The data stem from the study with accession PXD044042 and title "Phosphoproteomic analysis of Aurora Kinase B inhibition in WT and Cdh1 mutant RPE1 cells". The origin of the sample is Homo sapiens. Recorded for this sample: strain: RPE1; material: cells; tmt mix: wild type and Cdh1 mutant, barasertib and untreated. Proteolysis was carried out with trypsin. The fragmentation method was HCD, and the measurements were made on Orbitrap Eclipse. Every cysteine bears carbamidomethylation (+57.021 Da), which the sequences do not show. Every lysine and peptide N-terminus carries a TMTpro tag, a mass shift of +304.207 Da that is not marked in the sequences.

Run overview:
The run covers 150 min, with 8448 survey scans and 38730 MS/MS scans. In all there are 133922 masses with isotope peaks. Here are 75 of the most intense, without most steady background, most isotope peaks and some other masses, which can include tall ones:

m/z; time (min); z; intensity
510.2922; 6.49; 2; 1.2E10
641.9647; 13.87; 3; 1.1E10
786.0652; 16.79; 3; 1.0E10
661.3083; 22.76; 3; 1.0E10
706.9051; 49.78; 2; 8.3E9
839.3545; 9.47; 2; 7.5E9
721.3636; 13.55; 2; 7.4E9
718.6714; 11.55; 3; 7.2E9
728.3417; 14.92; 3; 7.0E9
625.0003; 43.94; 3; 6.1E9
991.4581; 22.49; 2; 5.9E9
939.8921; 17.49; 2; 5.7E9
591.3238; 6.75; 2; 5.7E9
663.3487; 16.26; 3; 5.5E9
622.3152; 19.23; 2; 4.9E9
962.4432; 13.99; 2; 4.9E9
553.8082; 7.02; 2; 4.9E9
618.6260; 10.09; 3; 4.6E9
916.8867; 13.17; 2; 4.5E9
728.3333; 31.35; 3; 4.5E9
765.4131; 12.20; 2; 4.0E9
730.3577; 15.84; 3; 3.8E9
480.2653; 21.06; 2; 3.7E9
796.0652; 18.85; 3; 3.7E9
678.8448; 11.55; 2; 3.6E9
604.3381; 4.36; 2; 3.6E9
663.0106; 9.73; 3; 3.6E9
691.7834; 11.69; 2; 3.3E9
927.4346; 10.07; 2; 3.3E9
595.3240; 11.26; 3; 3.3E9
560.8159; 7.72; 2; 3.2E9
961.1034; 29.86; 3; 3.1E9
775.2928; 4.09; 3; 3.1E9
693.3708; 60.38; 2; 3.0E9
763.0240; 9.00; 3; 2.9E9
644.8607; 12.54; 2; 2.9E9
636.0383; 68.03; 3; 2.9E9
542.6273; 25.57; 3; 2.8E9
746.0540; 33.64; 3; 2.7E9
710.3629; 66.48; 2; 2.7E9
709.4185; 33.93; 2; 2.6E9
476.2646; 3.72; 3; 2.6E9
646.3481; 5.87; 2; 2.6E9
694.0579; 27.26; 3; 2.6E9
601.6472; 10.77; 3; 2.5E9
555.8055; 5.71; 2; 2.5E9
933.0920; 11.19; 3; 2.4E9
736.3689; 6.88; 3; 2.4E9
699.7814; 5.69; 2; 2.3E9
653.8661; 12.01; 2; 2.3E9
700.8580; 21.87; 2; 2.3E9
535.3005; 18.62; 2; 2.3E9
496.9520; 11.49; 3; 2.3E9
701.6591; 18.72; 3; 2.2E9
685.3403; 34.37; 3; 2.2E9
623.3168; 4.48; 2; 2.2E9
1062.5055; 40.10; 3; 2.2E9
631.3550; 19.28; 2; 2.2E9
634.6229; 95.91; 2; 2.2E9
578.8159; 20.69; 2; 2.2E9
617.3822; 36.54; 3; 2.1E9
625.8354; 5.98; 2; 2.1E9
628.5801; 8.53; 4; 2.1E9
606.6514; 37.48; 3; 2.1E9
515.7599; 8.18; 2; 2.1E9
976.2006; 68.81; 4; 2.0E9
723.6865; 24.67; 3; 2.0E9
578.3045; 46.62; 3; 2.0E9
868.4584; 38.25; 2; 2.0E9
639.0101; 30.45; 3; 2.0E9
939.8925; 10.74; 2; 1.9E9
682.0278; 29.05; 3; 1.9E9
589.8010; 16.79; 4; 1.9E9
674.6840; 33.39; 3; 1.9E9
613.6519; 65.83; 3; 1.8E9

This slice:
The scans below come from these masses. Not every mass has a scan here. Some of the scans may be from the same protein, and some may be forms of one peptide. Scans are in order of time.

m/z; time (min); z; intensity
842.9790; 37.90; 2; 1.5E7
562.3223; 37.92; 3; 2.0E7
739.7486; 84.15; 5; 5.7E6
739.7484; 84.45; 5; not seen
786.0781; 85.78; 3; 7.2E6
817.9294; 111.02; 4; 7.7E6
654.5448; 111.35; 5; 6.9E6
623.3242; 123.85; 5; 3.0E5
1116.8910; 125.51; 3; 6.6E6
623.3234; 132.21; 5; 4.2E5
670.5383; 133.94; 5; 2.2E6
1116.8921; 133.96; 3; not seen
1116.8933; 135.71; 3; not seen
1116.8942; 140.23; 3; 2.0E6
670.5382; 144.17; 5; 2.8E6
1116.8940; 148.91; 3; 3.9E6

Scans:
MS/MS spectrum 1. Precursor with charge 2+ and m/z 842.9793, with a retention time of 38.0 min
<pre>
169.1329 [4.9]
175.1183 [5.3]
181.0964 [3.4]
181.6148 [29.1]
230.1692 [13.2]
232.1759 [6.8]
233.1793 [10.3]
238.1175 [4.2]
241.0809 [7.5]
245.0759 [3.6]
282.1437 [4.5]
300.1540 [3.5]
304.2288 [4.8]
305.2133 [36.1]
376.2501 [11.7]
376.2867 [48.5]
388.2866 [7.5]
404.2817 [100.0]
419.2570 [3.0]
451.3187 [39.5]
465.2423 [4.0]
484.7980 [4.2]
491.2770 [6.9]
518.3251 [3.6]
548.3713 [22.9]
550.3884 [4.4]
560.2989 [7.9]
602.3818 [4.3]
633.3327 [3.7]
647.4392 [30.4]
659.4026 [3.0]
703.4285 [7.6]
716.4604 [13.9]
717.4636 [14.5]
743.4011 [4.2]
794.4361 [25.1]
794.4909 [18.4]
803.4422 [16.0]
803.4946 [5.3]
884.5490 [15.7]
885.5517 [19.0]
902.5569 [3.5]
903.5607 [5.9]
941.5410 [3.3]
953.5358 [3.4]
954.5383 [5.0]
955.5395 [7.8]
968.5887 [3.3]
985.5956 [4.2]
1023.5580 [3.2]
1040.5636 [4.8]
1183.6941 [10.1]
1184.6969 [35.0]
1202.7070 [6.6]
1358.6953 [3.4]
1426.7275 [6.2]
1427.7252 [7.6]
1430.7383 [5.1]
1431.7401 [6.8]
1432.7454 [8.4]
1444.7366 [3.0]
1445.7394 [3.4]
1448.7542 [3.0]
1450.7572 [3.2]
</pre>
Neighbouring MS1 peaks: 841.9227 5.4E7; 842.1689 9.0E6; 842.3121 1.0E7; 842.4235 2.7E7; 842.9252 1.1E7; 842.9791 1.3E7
Candidate peptides: {"VPTTPAS(+79.97)PVK": 0.99}
From: Protein Jade-1 (JADE1, Q6IE81)
Assigned peaks: 282.1437 int(PTT-H2O), 300.1540 int(PTT), 305.2133 intact tag, 376.2867 a1+, 404.2817 b1+, 451.3187 y1+, 550.3884 y2+, 602.3818 b3+, 647.4392 y3+, 703.4285 b4+, 716.4604 y4-H3PO4+, 884.5490 y6-H3PO4+, 985.5956 y7-H3PO4+, 1183.6941 y9-H3PO4+

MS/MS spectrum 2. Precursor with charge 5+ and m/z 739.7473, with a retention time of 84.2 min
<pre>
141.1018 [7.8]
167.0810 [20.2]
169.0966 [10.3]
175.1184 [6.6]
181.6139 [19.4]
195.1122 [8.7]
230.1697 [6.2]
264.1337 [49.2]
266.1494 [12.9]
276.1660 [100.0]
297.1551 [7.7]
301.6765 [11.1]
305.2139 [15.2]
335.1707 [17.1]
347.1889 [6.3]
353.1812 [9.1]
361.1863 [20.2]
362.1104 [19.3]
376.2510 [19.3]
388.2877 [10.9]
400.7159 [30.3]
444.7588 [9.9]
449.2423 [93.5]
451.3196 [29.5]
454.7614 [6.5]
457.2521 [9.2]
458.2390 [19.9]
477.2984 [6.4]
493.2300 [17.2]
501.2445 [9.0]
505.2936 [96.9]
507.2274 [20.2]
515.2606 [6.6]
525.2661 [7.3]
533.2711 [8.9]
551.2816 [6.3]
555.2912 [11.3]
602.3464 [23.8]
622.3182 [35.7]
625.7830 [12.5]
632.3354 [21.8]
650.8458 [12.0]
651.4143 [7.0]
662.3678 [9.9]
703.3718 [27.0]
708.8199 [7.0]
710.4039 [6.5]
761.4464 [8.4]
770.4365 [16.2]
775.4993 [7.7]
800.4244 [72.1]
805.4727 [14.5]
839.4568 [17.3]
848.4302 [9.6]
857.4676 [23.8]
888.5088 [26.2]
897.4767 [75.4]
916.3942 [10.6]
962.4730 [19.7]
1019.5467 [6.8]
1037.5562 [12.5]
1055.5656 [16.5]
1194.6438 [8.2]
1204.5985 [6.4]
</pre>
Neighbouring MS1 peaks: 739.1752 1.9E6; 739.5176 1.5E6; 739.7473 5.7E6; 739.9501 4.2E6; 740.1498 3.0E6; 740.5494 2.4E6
Candidate peptides: {"AEPPASPTPPS(+79.97)PPPPPS(+79.97)PPAS(+79.97)PSLPPAGAIDTR": 0.65, "something else": 0.35}
From: Protein phosphatase 1 regulatory subunit 37 (PPP1R37, O75864), if the peptide is right
Assigned peaks: 141.1018 int(PA-CO), 169.0966 int(PA), 175.1184 y1+, 195.1122 int(PP), 266.1494 int(PPA), 276.1660 y2+, 297.1551 int(PAGA), 305.2139 intact tag, 353.1812 int(PPAS), 362.1104 int(PPS(+79.97)), 376.2510 b1+, 400.7159 y8++, 449.2423 y9++, 477.2984 a2+, 505.2936 b2+, 525.2661 int(PAGAID), 551.2816 int(PPASPT), 602.3464 b3+, 632.3354 y6+, 703.3718 y7+, 770.4365 b5+, 800.4244 y8+, 839.4568 b6-H2O+, 857.4676 b6+, 897.4767 y9+, 1037.5562 b8-H2O+, 1055.5656 b8+, 1194.6438 y12+

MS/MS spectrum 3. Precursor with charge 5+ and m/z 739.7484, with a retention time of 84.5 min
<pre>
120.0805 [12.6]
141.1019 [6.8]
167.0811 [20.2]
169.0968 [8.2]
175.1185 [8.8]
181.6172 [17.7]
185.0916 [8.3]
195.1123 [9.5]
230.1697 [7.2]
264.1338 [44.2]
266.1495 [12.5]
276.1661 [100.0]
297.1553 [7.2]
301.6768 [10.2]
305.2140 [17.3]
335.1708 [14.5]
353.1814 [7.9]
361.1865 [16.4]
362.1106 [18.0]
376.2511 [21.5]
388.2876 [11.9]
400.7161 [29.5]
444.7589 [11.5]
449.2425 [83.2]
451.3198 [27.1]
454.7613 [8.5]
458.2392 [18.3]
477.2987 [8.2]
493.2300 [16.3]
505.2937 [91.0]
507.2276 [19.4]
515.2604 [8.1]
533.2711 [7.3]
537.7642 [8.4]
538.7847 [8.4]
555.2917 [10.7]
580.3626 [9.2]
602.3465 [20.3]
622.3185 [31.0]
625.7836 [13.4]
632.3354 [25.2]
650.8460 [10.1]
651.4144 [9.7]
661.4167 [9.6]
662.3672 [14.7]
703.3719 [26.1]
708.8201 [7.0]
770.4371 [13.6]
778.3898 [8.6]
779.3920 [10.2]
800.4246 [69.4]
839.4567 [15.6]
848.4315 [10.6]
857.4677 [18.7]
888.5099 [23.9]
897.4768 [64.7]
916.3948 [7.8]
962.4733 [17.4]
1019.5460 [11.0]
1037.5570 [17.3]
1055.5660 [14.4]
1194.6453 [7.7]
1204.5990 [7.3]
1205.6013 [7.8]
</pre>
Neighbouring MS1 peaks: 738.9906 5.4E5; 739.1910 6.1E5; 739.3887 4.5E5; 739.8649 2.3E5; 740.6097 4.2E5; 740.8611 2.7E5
Candidate peptides: {"AEPPASPTPPS(+79.97)PPPPPS(+79.97)PPAS(+79.97)PSLPPAGAIDTR": 0.65, "something else": 0.35}
From: Protein phosphatase 1 regulatory subunit 37 (PPP1R37, O75864), if the peptide is right
Assigned peaks: 141.1019 int(PA-CO), 167.0811 int(SP-H2O), 169.0968 int(PA), 175.1185 y1+, 185.0916 int(SP), 195.1123 int(PP), 266.1495 int(PPA), 276.1661 y2+, 297.1553 int(PAGA), 305.2140 intact tag, 353.1814 int(PPAS), 362.1106 int(PPS(+79.97)), 376.2511 b1+, 400.7161 y8++, 449.2425 y9++, 477.2987 a2+, 505.2937 b2+, 602.3465 b3+, 632.3354 y6+, 703.3719 y7+, 770.4371 b5+, 800.4246 y8+, 839.4567 b6-H2O+, 857.4677 b6+, 897.4768 y9+, 1037.5570 b8-H2O+, 1055.5660 b8+, 1194.6453 y12+

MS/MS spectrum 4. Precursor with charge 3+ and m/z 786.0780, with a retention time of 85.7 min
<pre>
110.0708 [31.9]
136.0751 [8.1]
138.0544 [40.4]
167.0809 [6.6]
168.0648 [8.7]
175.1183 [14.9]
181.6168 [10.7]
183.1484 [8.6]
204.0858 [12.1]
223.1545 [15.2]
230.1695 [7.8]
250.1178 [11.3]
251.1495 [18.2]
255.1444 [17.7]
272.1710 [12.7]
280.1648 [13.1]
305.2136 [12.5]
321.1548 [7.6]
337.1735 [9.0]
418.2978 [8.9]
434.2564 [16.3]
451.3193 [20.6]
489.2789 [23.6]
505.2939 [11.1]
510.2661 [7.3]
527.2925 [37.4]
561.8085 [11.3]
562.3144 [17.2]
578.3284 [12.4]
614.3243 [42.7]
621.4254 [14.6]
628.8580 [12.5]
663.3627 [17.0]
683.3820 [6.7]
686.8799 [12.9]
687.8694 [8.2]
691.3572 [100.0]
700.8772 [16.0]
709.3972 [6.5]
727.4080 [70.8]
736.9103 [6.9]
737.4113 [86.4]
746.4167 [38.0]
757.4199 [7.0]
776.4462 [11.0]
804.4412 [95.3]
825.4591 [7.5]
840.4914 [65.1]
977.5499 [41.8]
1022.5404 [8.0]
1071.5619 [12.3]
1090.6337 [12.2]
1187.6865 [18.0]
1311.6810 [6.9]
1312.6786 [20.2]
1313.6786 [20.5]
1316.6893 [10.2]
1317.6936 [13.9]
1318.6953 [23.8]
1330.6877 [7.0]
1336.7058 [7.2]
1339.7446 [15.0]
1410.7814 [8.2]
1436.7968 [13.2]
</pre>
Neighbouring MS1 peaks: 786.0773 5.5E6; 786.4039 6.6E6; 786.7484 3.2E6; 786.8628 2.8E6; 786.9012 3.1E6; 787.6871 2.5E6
Candidate peptides: {"EAGELPTS(+79.97)PLHLLSPGTPR": 0.98}
From: Lethal(3)malignant brain tumor-like protein 2 (L3MBTL2, Q969R5)
Assigned peaks: 110.0708 imm H, 175.1183 y1+, 223.1545 int(LH-CO), 251.1495 int(LH), 255.1444 y2-NH3+, 272.1710 y2+, 305.2136 intact tag, 434.2564 b1+, 489.2789 y9++, 505.2939 b2+, 510.2661 y5-NH3+, 527.2925 y5+, 562.3144 b3+, 614.3243 y6+, 628.8580 y12-H3PO4++, 663.3627 a4+, 691.3572 b4+, 709.3972 y7-H2O+, 727.4080 y7+, 776.4462 a5+, 804.4412 b5+, 840.4914 y8+, 977.5499 y9+, 1071.5619 b8-H3PO4+, 1090.6337 y10+, 1187.6865 y11+

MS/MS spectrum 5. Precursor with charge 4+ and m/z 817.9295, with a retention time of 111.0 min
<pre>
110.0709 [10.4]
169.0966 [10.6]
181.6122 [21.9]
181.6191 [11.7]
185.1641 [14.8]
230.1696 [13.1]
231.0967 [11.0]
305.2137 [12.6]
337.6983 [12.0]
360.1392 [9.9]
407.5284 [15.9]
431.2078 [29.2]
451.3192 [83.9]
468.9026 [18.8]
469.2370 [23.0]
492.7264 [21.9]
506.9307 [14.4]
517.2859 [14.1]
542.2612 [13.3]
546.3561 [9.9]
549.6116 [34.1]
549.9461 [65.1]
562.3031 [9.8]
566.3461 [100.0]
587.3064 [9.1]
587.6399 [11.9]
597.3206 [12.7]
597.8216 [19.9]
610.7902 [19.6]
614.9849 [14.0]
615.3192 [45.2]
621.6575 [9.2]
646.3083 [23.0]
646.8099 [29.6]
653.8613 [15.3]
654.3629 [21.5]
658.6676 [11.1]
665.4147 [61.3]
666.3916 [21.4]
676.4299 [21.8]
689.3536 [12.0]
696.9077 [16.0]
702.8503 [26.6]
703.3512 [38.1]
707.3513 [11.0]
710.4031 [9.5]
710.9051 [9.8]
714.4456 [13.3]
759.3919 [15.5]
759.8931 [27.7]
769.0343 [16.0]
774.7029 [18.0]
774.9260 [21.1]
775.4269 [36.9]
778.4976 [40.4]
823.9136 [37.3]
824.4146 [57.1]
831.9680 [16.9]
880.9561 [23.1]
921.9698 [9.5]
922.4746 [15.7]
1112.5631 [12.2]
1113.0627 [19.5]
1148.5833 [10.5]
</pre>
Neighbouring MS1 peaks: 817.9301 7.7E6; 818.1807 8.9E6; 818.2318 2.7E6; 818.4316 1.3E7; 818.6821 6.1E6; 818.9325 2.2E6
Candidate peptides: {"RGSS(+79.97)PDVHALLEITEESDAVLVDK": 0.85, "RGS(+79.97)SPDVHALLEITEESDAVLVDK": 0.15}
Too few site-determining ions to place the modification firmly.
From: Caveolae-associated protein 1 (CAVIN1, Q6NZI2)
Assigned peaks for the leading candidate: 110.0709 imm H, 231.0967 int(TE), 305.2137 intact tag, 337.6983 b4-H3PO4++, 360.1392 int(TEE), 407.5284 b8+++, 431.2078 b9+++, 451.3192 y1+, 468.9026 b10+++, 469.2370 b10+++ iso1, 492.7264 b6++, 542.2612 b7++, 549.6116 b12+++, 549.9461 b12+++ iso1, 566.3461 y2+, 587.3064 b13+++, 587.6399 b13+++ iso1, 597.3206 b9-H3PO4++, 610.7902 b8++, 646.3083 b9++, 646.8099 b9++ iso1, 653.8613 b10-H3PO4++, 654.3629 b10-H3PO4++ iso1, 665.4147 y3+, 702.8503 b10++, 703.3512 b10++ iso1, 710.4031 b11-H3PO4++, 710.9051 b11-H3PO4++ iso1, 759.3919 b11++, 759.8931 b11++ iso1, 774.9260 b12-H3PO4++, 775.4269 b12-H3PO4++ iso1, 778.4976 y4+, 823.9136 b12++, 824.4146 b12++ iso1, 921.9698 b14-H2O++, 922.4746 b14-NH3++

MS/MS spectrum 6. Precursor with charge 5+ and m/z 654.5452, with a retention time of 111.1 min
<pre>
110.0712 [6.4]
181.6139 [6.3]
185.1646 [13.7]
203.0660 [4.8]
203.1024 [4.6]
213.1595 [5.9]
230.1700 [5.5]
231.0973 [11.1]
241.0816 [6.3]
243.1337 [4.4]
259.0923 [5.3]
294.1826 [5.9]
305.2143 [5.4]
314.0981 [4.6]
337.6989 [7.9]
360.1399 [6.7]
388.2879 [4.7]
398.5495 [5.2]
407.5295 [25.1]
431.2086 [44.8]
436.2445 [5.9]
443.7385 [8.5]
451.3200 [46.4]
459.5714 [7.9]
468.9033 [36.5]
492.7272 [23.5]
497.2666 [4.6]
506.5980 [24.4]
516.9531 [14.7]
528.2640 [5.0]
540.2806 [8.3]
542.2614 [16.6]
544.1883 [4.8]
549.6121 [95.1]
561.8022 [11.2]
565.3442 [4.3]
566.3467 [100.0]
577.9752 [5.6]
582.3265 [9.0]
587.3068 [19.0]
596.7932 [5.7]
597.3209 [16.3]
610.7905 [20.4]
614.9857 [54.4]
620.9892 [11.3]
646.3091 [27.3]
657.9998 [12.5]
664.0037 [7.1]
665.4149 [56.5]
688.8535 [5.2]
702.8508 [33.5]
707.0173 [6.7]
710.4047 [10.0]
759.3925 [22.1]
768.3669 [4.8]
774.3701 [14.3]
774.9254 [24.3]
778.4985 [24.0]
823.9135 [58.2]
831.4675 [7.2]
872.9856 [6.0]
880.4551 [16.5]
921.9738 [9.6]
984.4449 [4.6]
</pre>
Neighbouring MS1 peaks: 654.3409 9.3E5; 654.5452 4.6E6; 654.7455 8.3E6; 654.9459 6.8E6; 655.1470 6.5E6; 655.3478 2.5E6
The same neutral mass as scan 5, at another charge and at about the same time. A modification may sit on another residue here, which would move the fragments between the two sites. Shared peaks include that scan's b11++, b12++, b12+++, b13+++, y1+, y2+, y3+ and y4+.
Candidate peptides: {"RGS(+79.97)SPDVHALLEITEESDAVLVDK": 0.55, "RGSS(+79.97)PDVHALLEITEESDAVLVDK": 0.45}
Too few site-determining ions to place the modification firmly.
From: Caveolae-associated protein 1 (CAVIN1, Q6NZI2)
Assigned peaks for the leading candidate: 110.0712 imm H, 185.1646 int(VL-CO), 203.0660 int(SD), 203.1024 int(TE-CO), 213.1595 int(VL), 231.0973 int(TE), 241.0816 int(EE-H2O), 243.1337 int(LE), 259.0923 int(EE), 294.1826 b3-H3PO4++, 305.2143 intact tag, 337.6989 b4-H3PO4++, 360.1399 int(TEE), 407.5295 b8+++, 431.2086 b9+++, 443.7385 b6-H3PO4++, 451.3200 y1+, 468.9033 b10+++, 492.7272 b6++, 506.5980 b11+++, 542.2614 b7++, 549.6121 b12+++, 561.8022 b8-H3PO4++, 566.3467 y2+, 587.3068 b13+++, 597.3209 b9-H3PO4++, 610.7905 b8++, 620.9892 b14+++, 646.3091 b9++, 664.0037 b15+++, 665.4149 y3+, 702.8508 b10++, 707.0173 b16+++, 710.4047 b11-H3PO4++, 759.3925 b11++, 774.3701 b18+++, 774.9254 b12-H3PO4++, 778.4985 y4+, 823.9135 b12++, 831.4675 b13-H3PO4++, 880.4551 b13++, 921.9738 b14-H2O++, 984.4449 b6+

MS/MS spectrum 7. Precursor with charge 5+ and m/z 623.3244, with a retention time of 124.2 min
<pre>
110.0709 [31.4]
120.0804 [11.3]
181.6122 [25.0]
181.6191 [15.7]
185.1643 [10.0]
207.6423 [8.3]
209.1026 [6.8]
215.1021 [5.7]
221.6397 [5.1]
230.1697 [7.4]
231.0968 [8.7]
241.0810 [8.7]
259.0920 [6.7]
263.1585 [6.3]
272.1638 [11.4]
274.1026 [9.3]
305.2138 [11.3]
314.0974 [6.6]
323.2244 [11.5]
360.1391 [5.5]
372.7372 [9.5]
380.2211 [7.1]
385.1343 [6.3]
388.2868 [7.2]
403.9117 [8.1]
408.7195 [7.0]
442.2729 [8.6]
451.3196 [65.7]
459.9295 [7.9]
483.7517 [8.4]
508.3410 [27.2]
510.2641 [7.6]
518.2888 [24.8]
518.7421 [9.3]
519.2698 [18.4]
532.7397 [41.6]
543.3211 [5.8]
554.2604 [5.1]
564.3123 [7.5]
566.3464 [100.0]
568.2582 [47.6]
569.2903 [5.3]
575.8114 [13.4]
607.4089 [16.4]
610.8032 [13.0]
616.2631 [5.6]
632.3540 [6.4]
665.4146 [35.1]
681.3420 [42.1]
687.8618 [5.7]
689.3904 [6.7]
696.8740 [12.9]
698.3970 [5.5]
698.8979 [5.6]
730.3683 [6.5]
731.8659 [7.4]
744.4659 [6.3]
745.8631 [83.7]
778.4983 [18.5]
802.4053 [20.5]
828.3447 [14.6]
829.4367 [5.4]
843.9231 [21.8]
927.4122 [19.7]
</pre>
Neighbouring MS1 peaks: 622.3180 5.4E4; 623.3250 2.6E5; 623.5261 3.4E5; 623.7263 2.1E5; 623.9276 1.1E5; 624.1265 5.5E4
Compared with scan 5, the neutral mass is about 156.10 Da lighter. Recurring here: that scan's y1+, y2+, y3+ and y4+. Shifted by that mass, divided by the ion's charge: scan 5's b8++ to 532.7397 (b7++ here), b9++ to 568.2582 (b8++ here), b11++ to 681.3420 (b10++ here), b12++ to 745.8631 (b11++ here).
Candidate peptides: {"GSS(+79.97)PDVHALLEITEESDAVLVDK": 0.80, "GS(+79.97)SPDVHALLEITEESDAVLVDK": 0.20}
Too few site-determining ions to place the modification firmly.
From: Caveolae-associated protein 1 (CAVIN1, Q6NZI2)
Assigned peaks for the leading candidate: 110.0709 imm H, 209.1026 int(HA), 215.1021 int(DV), 231.0968 int(TE), 241.0810 int(EE-H2O), 259.0920 int(EE), 274.1026 int(SDA), 305.2138 intact tag, 360.1391 int(TEE), 451.3196 y1+, 483.7517 b7-H3PO4++, 518.2888 b3-H3PO4+, 519.2698 b8-H3PO4++, 532.7397 b7++, 566.3464 y2+, 568.2582 b8++, 575.8114 b9-H3PO4++, 616.2631 b3+, 632.3540 b10-H3PO4++, 665.4146 y3+, 681.3420 b10++, 696.8740 b11-H3PO4++, 730.3683 b5-H3PO4+, 745.8631 b11++, 778.4983 y4+, 802.4053 b12++, 828.3447 b5+, 829.4367 b6-H3PO4+, 843.9231 b13-H2O++, 927.4122 b6+

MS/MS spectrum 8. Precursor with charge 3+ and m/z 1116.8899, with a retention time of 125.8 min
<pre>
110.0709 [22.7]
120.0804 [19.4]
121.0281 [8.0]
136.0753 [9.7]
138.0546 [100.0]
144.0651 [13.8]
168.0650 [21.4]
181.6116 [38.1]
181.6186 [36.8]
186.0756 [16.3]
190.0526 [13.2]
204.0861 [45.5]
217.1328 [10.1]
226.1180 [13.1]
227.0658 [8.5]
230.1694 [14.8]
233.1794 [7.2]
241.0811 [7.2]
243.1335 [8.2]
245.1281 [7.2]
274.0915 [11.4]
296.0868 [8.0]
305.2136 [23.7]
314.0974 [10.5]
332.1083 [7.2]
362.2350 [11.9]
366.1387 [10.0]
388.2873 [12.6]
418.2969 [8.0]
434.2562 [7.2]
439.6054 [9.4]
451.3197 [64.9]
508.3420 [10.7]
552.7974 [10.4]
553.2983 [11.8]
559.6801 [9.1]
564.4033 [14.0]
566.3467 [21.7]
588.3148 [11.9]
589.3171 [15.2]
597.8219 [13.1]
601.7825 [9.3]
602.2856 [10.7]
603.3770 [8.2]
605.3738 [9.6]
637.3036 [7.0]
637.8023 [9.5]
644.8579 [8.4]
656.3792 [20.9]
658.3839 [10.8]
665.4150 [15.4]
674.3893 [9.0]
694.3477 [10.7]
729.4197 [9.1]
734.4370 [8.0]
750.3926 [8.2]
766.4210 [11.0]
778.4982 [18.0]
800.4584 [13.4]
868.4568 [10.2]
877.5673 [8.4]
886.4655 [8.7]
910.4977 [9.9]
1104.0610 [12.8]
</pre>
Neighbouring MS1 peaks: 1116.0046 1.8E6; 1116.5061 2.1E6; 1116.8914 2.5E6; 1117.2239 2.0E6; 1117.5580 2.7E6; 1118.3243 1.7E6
Relative to scan 5, this peptide measures about 79.96 Da heavier. The peaks in common include that scan's y1+, y2+, y3+ and y4+.
Candidate peptides: {"RGS(+79.97)S(+79.97)PDVHALLEITEESDAVLVDK": 0.65, "RGSS(+79.97)PDVHALLEITEES(+79.97)DAVLVDK": 0.10, "RGSS(+79.97)PDVHALLEIT(+79.97)EESDAVLVDK": 0.05, "something else": 0.20}
Too few site-determining ions to place the modification firmly.
From: Caveolae-associated protein 1 (CAVIN1, Q6NZI2)
Assigned peaks for the leading candidate: 110.0709 imm H, 305.2136 intact tag, 451.3197 y1+, 566.3467 y2+, 601.7825 b8-H3PO4++, 602.2856 b8-H3PO4++ iso1, 637.3036 b9-H3PO4++, 637.8023 b9-H3PO4++ iso1, 665.4150 y3+, 750.3926 b11-H3PO4++, 778.4982 y4+, 877.5673 y5+

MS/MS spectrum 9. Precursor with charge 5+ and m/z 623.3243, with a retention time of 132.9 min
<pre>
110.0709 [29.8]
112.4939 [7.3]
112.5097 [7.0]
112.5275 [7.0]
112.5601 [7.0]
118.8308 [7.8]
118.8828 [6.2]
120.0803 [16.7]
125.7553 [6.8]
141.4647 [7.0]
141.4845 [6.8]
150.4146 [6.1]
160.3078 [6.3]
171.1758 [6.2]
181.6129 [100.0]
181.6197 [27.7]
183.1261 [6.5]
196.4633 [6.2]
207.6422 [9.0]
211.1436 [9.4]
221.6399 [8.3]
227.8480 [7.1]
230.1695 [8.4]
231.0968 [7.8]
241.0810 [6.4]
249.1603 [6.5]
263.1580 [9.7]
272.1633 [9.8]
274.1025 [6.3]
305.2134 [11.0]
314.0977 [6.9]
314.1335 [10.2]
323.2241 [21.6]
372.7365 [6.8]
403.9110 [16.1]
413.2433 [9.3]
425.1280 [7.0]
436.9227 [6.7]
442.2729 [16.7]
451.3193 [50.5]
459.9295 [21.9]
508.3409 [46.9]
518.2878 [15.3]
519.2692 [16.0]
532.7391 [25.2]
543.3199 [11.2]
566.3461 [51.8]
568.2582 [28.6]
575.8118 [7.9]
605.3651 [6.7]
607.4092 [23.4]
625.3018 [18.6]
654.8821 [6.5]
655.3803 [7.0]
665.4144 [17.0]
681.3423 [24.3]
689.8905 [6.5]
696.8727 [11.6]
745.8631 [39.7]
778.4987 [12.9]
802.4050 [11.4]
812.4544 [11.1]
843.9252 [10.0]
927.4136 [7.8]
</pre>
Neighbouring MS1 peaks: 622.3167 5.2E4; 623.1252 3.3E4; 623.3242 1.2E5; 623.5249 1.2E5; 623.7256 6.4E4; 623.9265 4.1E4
Relative to scan 5, this peptide measures about 156.10 Da lighter. Recurring here: that scan's y1+, y2+, y3+ and y4+. Moved by the same mass, divided by the ion's charge: that scan's b8++ to 532.7391 (b7++ here), b9++ to 568.2582 (b8++ here), b11++ to 681.3423 (b10++ here), b12++ to 745.8631 (b11++ here).
Candidate peptides: {"GSS(+79.97)PDVHALLEITEESDAVLVDK": 0.85, "GS(+79.97)SPDVHALLEITEESDAVLVDK": 0.15}
Too few site-determining ions to place the modification firmly.
From: Caveolae-associated protein 1 (CAVIN1, Q6NZI2)
Assigned peaks for the leading candidate: 110.0709 imm H, 274.1025 int(SDA), 305.2134 intact tag, 451.3193 y1+, 518.2878 b3-H3PO4+, 519.2692 b8-H3PO4++, 532.7391 b7++, 566.3461 y2+, 568.2582 b8++, 575.8118 b9-H3PO4++, 665.4144 y3+, 681.3423 b10++, 696.8727 b11-H3PO4++, 745.8631 b11++, 778.4987 y4+, 802.4050 b12++, 843.9252 b13-H2O++, 927.4136 b6+

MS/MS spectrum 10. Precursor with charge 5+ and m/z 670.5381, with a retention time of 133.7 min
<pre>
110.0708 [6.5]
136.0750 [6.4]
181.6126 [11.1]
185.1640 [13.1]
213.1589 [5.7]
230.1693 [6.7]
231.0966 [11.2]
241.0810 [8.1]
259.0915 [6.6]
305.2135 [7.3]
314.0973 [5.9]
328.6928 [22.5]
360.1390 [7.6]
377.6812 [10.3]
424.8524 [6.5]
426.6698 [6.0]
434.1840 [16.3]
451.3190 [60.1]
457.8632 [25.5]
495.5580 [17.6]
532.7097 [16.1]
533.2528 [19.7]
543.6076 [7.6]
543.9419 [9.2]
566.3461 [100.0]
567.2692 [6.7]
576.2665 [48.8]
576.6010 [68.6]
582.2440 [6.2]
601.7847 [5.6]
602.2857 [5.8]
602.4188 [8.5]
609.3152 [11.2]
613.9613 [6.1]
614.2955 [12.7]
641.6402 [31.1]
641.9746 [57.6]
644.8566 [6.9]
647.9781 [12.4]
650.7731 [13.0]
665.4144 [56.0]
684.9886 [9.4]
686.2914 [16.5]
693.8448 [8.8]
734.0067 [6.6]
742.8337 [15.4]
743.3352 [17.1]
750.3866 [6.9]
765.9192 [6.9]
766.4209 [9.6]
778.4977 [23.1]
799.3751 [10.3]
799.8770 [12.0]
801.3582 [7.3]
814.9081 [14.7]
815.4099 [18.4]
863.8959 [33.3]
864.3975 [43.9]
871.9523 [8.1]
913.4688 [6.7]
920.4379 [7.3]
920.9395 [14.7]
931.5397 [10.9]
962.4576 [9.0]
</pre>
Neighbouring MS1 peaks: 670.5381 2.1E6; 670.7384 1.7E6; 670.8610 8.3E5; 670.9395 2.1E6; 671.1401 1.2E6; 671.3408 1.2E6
Against scan 5, the neutral mass is about 79.97 Da heavier. Shared peaks include scan 5's y1+, y2+, y3+ and y4+. Moved by the same mass, divided by the ion's charge: scan 5's b6++ to 532.7097, b7++ to 582.2440, b8++ to 650.7731, b8+++ to 434.1840, b9++ to 686.2914.
Candidate peptides: {"RGS(+79.97)S(+79.97)PDVHALLEITEESDAVLVDK": 0.99}
From: Caveolae-associated protein 1 (CAVIN1, Q6NZI2)
Assigned peaks: 110.0708 imm H, 185.1640 int(VL-CO), 213.1589 int(VL), 231.0966 int(TE), 241.0810 int(EE-H2O), 259.0915 int(EE), 305.2135 intact tag, 360.1390 int(TEE), 377.6812 b4-H3PO4++, 426.6698 b4++, 434.1840 b8+++, 451.3190 y1+, 457.8632 b9+++, 495.5580 b10+++, 532.7097 b6++, 533.2528 b11+++, 566.3461 y2+, 576.2665 b12+++, 576.6010 b12+++ iso1, 582.2440 b7++, 601.7847 b8-H3PO4++, 602.2857 b8-H3PO4++ iso1, 613.9613 b13+++, 614.2955 b13+++ iso1, 650.7731 b8++, 665.4144 y3+, 686.2914 b9++, 693.8448 b10-H3PO4++, 742.8337 b10++, 743.3352 b10++ iso1, 750.3866 b11-H3PO4++, 778.4977 y4+, 799.3751 b11++, 799.8770 b11++ iso1, 814.9081 b12-H3PO4++, 815.4099 b12-H3PO4++ iso1, 863.8959 b12++, 864.3975 b12++ iso1, 920.4379 b13++, 920.9395 b13++ iso1, 962.4576 b14-NH3++

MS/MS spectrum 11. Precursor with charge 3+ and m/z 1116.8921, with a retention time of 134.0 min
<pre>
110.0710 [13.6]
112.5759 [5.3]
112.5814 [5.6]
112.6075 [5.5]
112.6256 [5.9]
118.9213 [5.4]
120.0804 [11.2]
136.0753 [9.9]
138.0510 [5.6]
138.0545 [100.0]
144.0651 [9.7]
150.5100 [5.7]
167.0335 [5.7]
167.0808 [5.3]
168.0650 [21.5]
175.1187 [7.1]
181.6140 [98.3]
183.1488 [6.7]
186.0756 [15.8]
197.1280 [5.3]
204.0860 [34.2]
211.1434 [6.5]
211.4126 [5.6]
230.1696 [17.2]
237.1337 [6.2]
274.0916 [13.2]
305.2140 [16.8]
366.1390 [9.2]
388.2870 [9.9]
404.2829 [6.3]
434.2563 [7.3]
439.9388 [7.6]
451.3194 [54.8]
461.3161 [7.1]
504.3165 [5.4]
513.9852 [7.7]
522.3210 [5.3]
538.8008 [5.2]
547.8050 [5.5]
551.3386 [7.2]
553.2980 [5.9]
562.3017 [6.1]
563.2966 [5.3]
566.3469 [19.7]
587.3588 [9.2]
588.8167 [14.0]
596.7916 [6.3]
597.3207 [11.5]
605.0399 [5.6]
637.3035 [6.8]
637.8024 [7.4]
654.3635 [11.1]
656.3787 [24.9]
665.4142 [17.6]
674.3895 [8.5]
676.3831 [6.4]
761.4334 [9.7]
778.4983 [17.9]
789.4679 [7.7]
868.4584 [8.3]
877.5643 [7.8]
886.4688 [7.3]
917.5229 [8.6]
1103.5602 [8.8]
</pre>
Candidate peptides: {"RGSS(+79.97)PDVHALLEITEES(+79.97)DAVLVDK": 0.35, "RGS(+79.97)SPDVHALLEITEES(+79.97)DAVLVDK": 0.20, "RGSS(+79.97)PDVHALLEIT(+79.97)EESDAVLVDK": 0.20, "RGS(+79.97)SPDVHALLEIT(+79.97)EESDAVLVDK": 0.10}
Too few site-determining ions to place the modification firmly.
From: Caveolae-associated protein 1 (CAVIN1, Q6NZI2)
Assigned peaks for the leading candidate: 110.0710 imm H, 305.2140 intact tag, 451.3194 y1+, 461.3161 b1+, 566.3469 y2+, 587.3588 b3-H2O+, 597.3207 b9-H3PO4++, 637.3035 b9-H2O++, 637.8024 b9-H2O++ iso1, 665.4142 y3+, 674.3895 b4-H3PO4+, 778.4983 y4+, 877.5643 y5+, 886.4688 b6-H3PO4+

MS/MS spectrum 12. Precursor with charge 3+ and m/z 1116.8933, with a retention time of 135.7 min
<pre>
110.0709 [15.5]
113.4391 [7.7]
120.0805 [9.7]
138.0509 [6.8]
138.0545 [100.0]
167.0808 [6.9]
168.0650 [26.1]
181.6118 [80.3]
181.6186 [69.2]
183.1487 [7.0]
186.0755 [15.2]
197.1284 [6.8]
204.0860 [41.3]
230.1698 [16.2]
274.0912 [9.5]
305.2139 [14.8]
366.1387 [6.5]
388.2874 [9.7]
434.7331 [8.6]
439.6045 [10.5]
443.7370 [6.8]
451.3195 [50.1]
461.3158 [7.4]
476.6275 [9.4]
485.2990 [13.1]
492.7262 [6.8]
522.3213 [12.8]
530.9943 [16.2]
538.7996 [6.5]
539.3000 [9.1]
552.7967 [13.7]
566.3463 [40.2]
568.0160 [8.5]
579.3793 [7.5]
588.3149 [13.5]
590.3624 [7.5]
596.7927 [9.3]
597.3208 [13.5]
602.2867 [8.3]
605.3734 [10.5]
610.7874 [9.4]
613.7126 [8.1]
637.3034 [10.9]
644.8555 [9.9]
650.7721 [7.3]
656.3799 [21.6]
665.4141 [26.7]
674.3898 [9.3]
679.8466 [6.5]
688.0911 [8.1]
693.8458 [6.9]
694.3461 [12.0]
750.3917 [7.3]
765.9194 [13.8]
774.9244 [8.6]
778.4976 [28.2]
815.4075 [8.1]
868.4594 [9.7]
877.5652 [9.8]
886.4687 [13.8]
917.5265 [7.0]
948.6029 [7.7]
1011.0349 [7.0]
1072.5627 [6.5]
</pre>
The same neutral mass as scan 10, at another charge, but 2 min later. A modification may sit on another residue here, which would move the fragments between the two sites. Recurring here: that scan's y1+, y2+, y3+ and y4+.
Candidate peptides: {"RGSS(+79.97)PDVHALLEITEES(+79.97)DAVLVDK": 0.85, "RGSS(+79.97)PDVHALLEIT(+79.97)EESDAVLVDK": 0.05, "RGS(+79.97)SPDVHALLEITEES(+79.97)DAVLVDK": 0.05}
Too few site-determining ions to place the modification firmly.
From: Caveolae-associated protein 1 (CAVIN1, Q6NZI2)
Assigned peaks for the leading candidate: 110.0709 imm H, 305.2139 intact tag, 443.7370 b6-H3PO4++, 451.3195 y1+, 461.3158 b1+, 492.7262 b6++, 566.3463 y2+, 597.3208 b9-H3PO4++, 605.3734 b3+, 610.7874 b8++, 637.3034 b9-H2O++, 665.4141 y3+, 674.3898 b4-H3PO4+, 693.8458 b10-H2O++, 750.3917 b11-H2O++, 774.9244 b12-H3PO4++, 778.4976 y4+, 815.4075 b12-NH3++, 877.5652 y5+, 886.4687 b6-H3PO4+, 948.6029 y6+, 1011.0349 b16-H3PO4++

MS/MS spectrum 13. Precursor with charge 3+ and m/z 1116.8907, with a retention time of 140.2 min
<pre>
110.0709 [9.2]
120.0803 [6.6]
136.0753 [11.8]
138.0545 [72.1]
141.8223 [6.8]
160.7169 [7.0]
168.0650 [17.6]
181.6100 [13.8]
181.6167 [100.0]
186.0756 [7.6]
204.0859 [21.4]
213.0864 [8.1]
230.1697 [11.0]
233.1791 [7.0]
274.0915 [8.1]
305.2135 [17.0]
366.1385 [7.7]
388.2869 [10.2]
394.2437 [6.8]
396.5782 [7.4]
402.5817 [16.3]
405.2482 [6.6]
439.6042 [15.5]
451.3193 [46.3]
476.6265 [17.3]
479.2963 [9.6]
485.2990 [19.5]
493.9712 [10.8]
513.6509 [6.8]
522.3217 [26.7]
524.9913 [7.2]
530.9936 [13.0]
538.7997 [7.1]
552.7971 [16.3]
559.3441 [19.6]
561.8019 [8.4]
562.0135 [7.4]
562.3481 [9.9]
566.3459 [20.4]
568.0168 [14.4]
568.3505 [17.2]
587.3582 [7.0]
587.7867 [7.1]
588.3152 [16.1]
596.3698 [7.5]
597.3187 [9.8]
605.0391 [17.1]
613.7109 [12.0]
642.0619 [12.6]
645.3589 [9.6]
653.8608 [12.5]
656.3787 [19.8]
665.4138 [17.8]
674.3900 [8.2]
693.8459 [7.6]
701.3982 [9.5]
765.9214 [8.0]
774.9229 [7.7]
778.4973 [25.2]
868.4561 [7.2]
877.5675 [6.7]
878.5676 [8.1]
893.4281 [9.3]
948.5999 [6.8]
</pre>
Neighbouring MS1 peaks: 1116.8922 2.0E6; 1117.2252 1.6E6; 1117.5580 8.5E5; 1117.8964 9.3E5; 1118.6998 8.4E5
Candidate peptides: {"RGSS(+79.97)PDVHALLEITEES(+79.97)DAVLVDK": 0.40, "RGSS(+79.97)PDVHALLEIT(+79.97)EESDAVLVDK": 0.20, "RGS(+79.97)SPDVHALLEITEES(+79.97)DAVLVDK": 0.20, "RGS(+79.97)SPDVHALLEIT(+79.97)EESDAVLVDK": 0.10}
Too few site-determining ions to place the modification firmly.
From: Caveolae-associated protein 1 (CAVIN1, Q6NZI2)
Assigned peaks for the leading candidate: 110.0709 imm H, 305.2135 intact tag, 451.3193 y1+, 561.8019 b8-H3PO4++, 566.3459 y2+, 587.3582 b3-H2O+, 597.3187 b9-H3PO4++, 653.8608 b10-H3PO4++, 665.4138 y3+, 674.3900 b4-H3PO4+, 693.8459 b10-H2O++, 774.9229 b12-H3PO4++, 778.4973 y4+, 877.5675 y5+, 948.5999 y6+

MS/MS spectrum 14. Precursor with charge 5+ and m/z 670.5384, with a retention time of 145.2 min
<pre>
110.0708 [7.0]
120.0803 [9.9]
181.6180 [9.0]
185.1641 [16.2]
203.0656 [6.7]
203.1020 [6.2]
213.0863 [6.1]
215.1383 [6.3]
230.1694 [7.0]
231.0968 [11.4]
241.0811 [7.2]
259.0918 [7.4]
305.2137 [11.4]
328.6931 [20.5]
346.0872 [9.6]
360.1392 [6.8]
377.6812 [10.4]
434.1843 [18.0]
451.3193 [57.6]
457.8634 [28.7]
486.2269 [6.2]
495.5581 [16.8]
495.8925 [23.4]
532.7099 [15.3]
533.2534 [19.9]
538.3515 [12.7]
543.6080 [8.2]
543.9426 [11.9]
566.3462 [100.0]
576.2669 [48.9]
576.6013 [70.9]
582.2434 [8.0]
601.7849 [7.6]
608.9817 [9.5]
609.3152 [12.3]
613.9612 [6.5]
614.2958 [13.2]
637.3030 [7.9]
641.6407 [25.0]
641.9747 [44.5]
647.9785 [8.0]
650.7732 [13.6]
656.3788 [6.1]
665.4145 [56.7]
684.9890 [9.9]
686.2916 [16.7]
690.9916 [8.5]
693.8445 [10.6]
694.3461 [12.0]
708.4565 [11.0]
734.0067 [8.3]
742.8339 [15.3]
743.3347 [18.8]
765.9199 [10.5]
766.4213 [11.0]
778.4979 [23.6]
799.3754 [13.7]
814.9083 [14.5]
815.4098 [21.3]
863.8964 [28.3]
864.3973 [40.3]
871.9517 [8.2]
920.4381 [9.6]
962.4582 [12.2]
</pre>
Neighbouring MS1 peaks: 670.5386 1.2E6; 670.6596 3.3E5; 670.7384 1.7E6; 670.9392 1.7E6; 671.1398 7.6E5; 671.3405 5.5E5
Same precursor as scan 10, but 11 min later. Shared peaks include that scan's b12++, b12+++, b13++, b13+++, y1+, y2+, y3+ and y4+.
Candidate peptides: {"RGS(+79.97)S(+79.97)PDVHALLEITEESDAVLVDK": 0.99}
From: Caveolae-associated protein 1 (CAVIN1, Q6NZI2)
Assigned peaks: 110.0708 imm H, 203.0656 int(SD), 203.1020 int(TE-CO), 213.0863 int(PD), 215.1383 int(IT), 231.0968 int(TE), 241.0811 int(EE-H2O), 259.0918 int(EE), 305.2137 intact tag, 360.1392 int(TEE), 377.6812 b4-H3PO4++, 434.1843 b8+++, 451.3193 y1+, 457.8634 b9+++, 495.5581 b10+++, 495.8925 b10+++ iso1, 532.7099 b6++, 533.2534 b11+++, 566.3462 y2+, 576.2669 b12+++, 576.6013 b12+++ iso1, 582.2434 b7++, 601.7849 b8-H3PO4++, 613.9612 b13+++, 614.2958 b13+++ iso1, 637.3030 b9-H3PO4++, 650.7732 b8++, 665.4145 y3+, 686.2916 b9++, 693.8445 b10-H3PO4++, 694.3461 b10-H3PO4++ iso1, 742.8339 b10++, 743.3347 b10++ iso1, 778.4979 y4+, 799.3754 b11++, 814.9083 b12-H3PO4++, 815.4098 b12-H3PO4++ iso1, 863.8964 b12++, 864.3973 b12++ iso1, 920.4381 b13++, 962.4582 b14-NH3++

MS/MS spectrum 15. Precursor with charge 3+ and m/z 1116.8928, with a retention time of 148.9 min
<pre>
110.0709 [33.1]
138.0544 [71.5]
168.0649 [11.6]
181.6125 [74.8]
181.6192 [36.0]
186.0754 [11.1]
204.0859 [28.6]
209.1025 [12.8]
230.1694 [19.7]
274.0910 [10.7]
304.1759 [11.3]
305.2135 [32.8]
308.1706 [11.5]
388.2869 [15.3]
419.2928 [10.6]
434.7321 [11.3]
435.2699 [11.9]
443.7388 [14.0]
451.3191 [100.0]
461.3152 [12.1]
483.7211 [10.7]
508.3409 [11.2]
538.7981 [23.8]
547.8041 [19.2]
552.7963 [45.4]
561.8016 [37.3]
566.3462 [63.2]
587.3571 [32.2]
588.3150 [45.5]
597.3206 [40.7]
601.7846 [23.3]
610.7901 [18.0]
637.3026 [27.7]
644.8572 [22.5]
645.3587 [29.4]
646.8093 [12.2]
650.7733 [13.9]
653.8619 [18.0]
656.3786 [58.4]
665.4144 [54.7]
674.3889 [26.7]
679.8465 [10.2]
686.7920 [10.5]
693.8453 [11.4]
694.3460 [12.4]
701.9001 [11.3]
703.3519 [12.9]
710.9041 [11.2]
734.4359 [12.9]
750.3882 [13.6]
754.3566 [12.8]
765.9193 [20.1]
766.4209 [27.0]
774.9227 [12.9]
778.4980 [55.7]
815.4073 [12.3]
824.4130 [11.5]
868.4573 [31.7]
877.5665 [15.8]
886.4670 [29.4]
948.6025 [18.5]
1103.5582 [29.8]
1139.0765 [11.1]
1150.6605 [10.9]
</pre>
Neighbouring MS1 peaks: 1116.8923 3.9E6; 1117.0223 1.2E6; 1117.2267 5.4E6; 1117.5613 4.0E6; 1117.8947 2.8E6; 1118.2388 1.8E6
The same neutral mass as scan 14, at another charge, but 4 min later. A modification may sit on another residue here, which would move the fragments between the two sites. Recurring here: scan 14's y1+, y2+, y3+ and y4+.
Candidate peptides: {"RGSS(+79.97)PDVHALLEIT(+79.97)EESDAVLVDK": 0.60, "RGS(+79.97)SPDVHALLEIT(+79.97)EESDAVLVDK": 0.25, "RGSS(+79.97)PDVHALLEITEES(+79.97)DAVLVDK": 0.10}
Too few site-determining ions to place the modification firmly.
From: Caveolae-associated protein 1 (CAVIN1, Q6NZI2)
Assigned peaks for the leading candidate: 110.0709 imm H, 209.1025 int(HA), 305.2135 intact tag, 308.1706 int(VHA), 435.2699 int(HALL), 443.7388 b6-H3PO4++, 451.3191 y1+, 461.3152 b1+, 483.7211 b6-H2O++, 561.8016 b8-H3PO4++, 566.3462 y2+, 587.3571 b3-H2O+, 597.3206 b9-H3PO4++, 601.7846 b8-H2O++, 610.7901 b8++, 637.3026 b9-H2O++, 653.8619 b10-H3PO4++, 665.4144 y3+, 674.3889 b4-H3PO4+, 693.8453 b10-H2O++, 694.3460 b10-H2O++ iso1, 750.3882 b11-H2O++, 754.3566 b4-H2O+, 774.9227 b12-H3PO4++, 778.4980 y4+, 815.4073 b12-NH3++, 877.5665 y5+, 886.4670 b6-H3PO4+, 948.6025 y6+, 1150.6605 y8+

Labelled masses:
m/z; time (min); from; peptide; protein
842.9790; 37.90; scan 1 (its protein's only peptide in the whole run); VPTTPAS(+79.97)PVK; JADE1 (rests on one peptide)
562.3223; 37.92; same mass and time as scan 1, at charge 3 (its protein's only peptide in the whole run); VPTTPAS(+79.97)PVK; JADE1 (rests on one peptide)
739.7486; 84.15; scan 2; AEPPASPTPPS(+79.97)PPPPPS(+79.97)PPAS(+79.97)PSLPPAGAIDTR (uncertain); PPP1R37, if the peptide is right
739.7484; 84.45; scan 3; AEPPASPTPPS(+79.97)PPPPPS(+79.97)PPAS(+79.97)PSLPPAGAIDTR (uncertain); PPP1R37, if the peptide is right
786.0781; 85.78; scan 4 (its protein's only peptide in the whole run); EAGELPTS(+79.97)PLHLLSPGTPR; L3MBTL2 (rests on one peptide)
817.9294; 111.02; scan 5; RGSS(+79.97)PDVHALLEITEESDAVLVDK (site uncertain); CAVIN1
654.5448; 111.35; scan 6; RGS(+79.97)SPDVHALLEITEESDAVLVDK (site uncertain); CAVIN1
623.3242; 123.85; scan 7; GSS(+79.97)PDVHALLEITEESDAVLVDK (site uncertain); CAVIN1
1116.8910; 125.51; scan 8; RGS(+79.97)S(+79.97)PDVHALLEITEESDAVLVDK (site uncertain); CAVIN1
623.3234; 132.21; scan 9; GSS(+79.97)PDVHALLEITEESDAVLVDK (site uncertain); CAVIN1
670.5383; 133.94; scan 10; RGS(+79.97)S(+79.97)PDVHALLEITEESDAVLVDK; CAVIN1
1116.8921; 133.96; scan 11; RGSS(+79.97)PDVHALLEITEES(+79.97)DAVLVDK (site uncertain); CAVIN1
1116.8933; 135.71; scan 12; RGSS(+79.97)PDVHALLEITEES(+79.97)DAVLVDK (site uncertain); CAVIN1
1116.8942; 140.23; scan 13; RGSS(+79.97)PDVHALLEITEES(+79.97)DAVLVDK (site uncertain); CAVIN1
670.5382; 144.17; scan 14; RGS(+79.97)S(+79.97)PDVHALLEITEESDAVLVDK; CAVIN1
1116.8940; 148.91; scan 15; RGSS(+79.97)PDVHALLEIT(+79.97)EESDAVLVDK (site uncertain); CAVIN1

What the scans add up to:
- Scans 5, 6, 7, 8, 9, 10, 11, 12, 13, 14 and 15: 2 peptides of Caveolae-associated protein 1 (CAVIN1, Q6NZI2). These scans cover residues 363-386 of its 390 residues.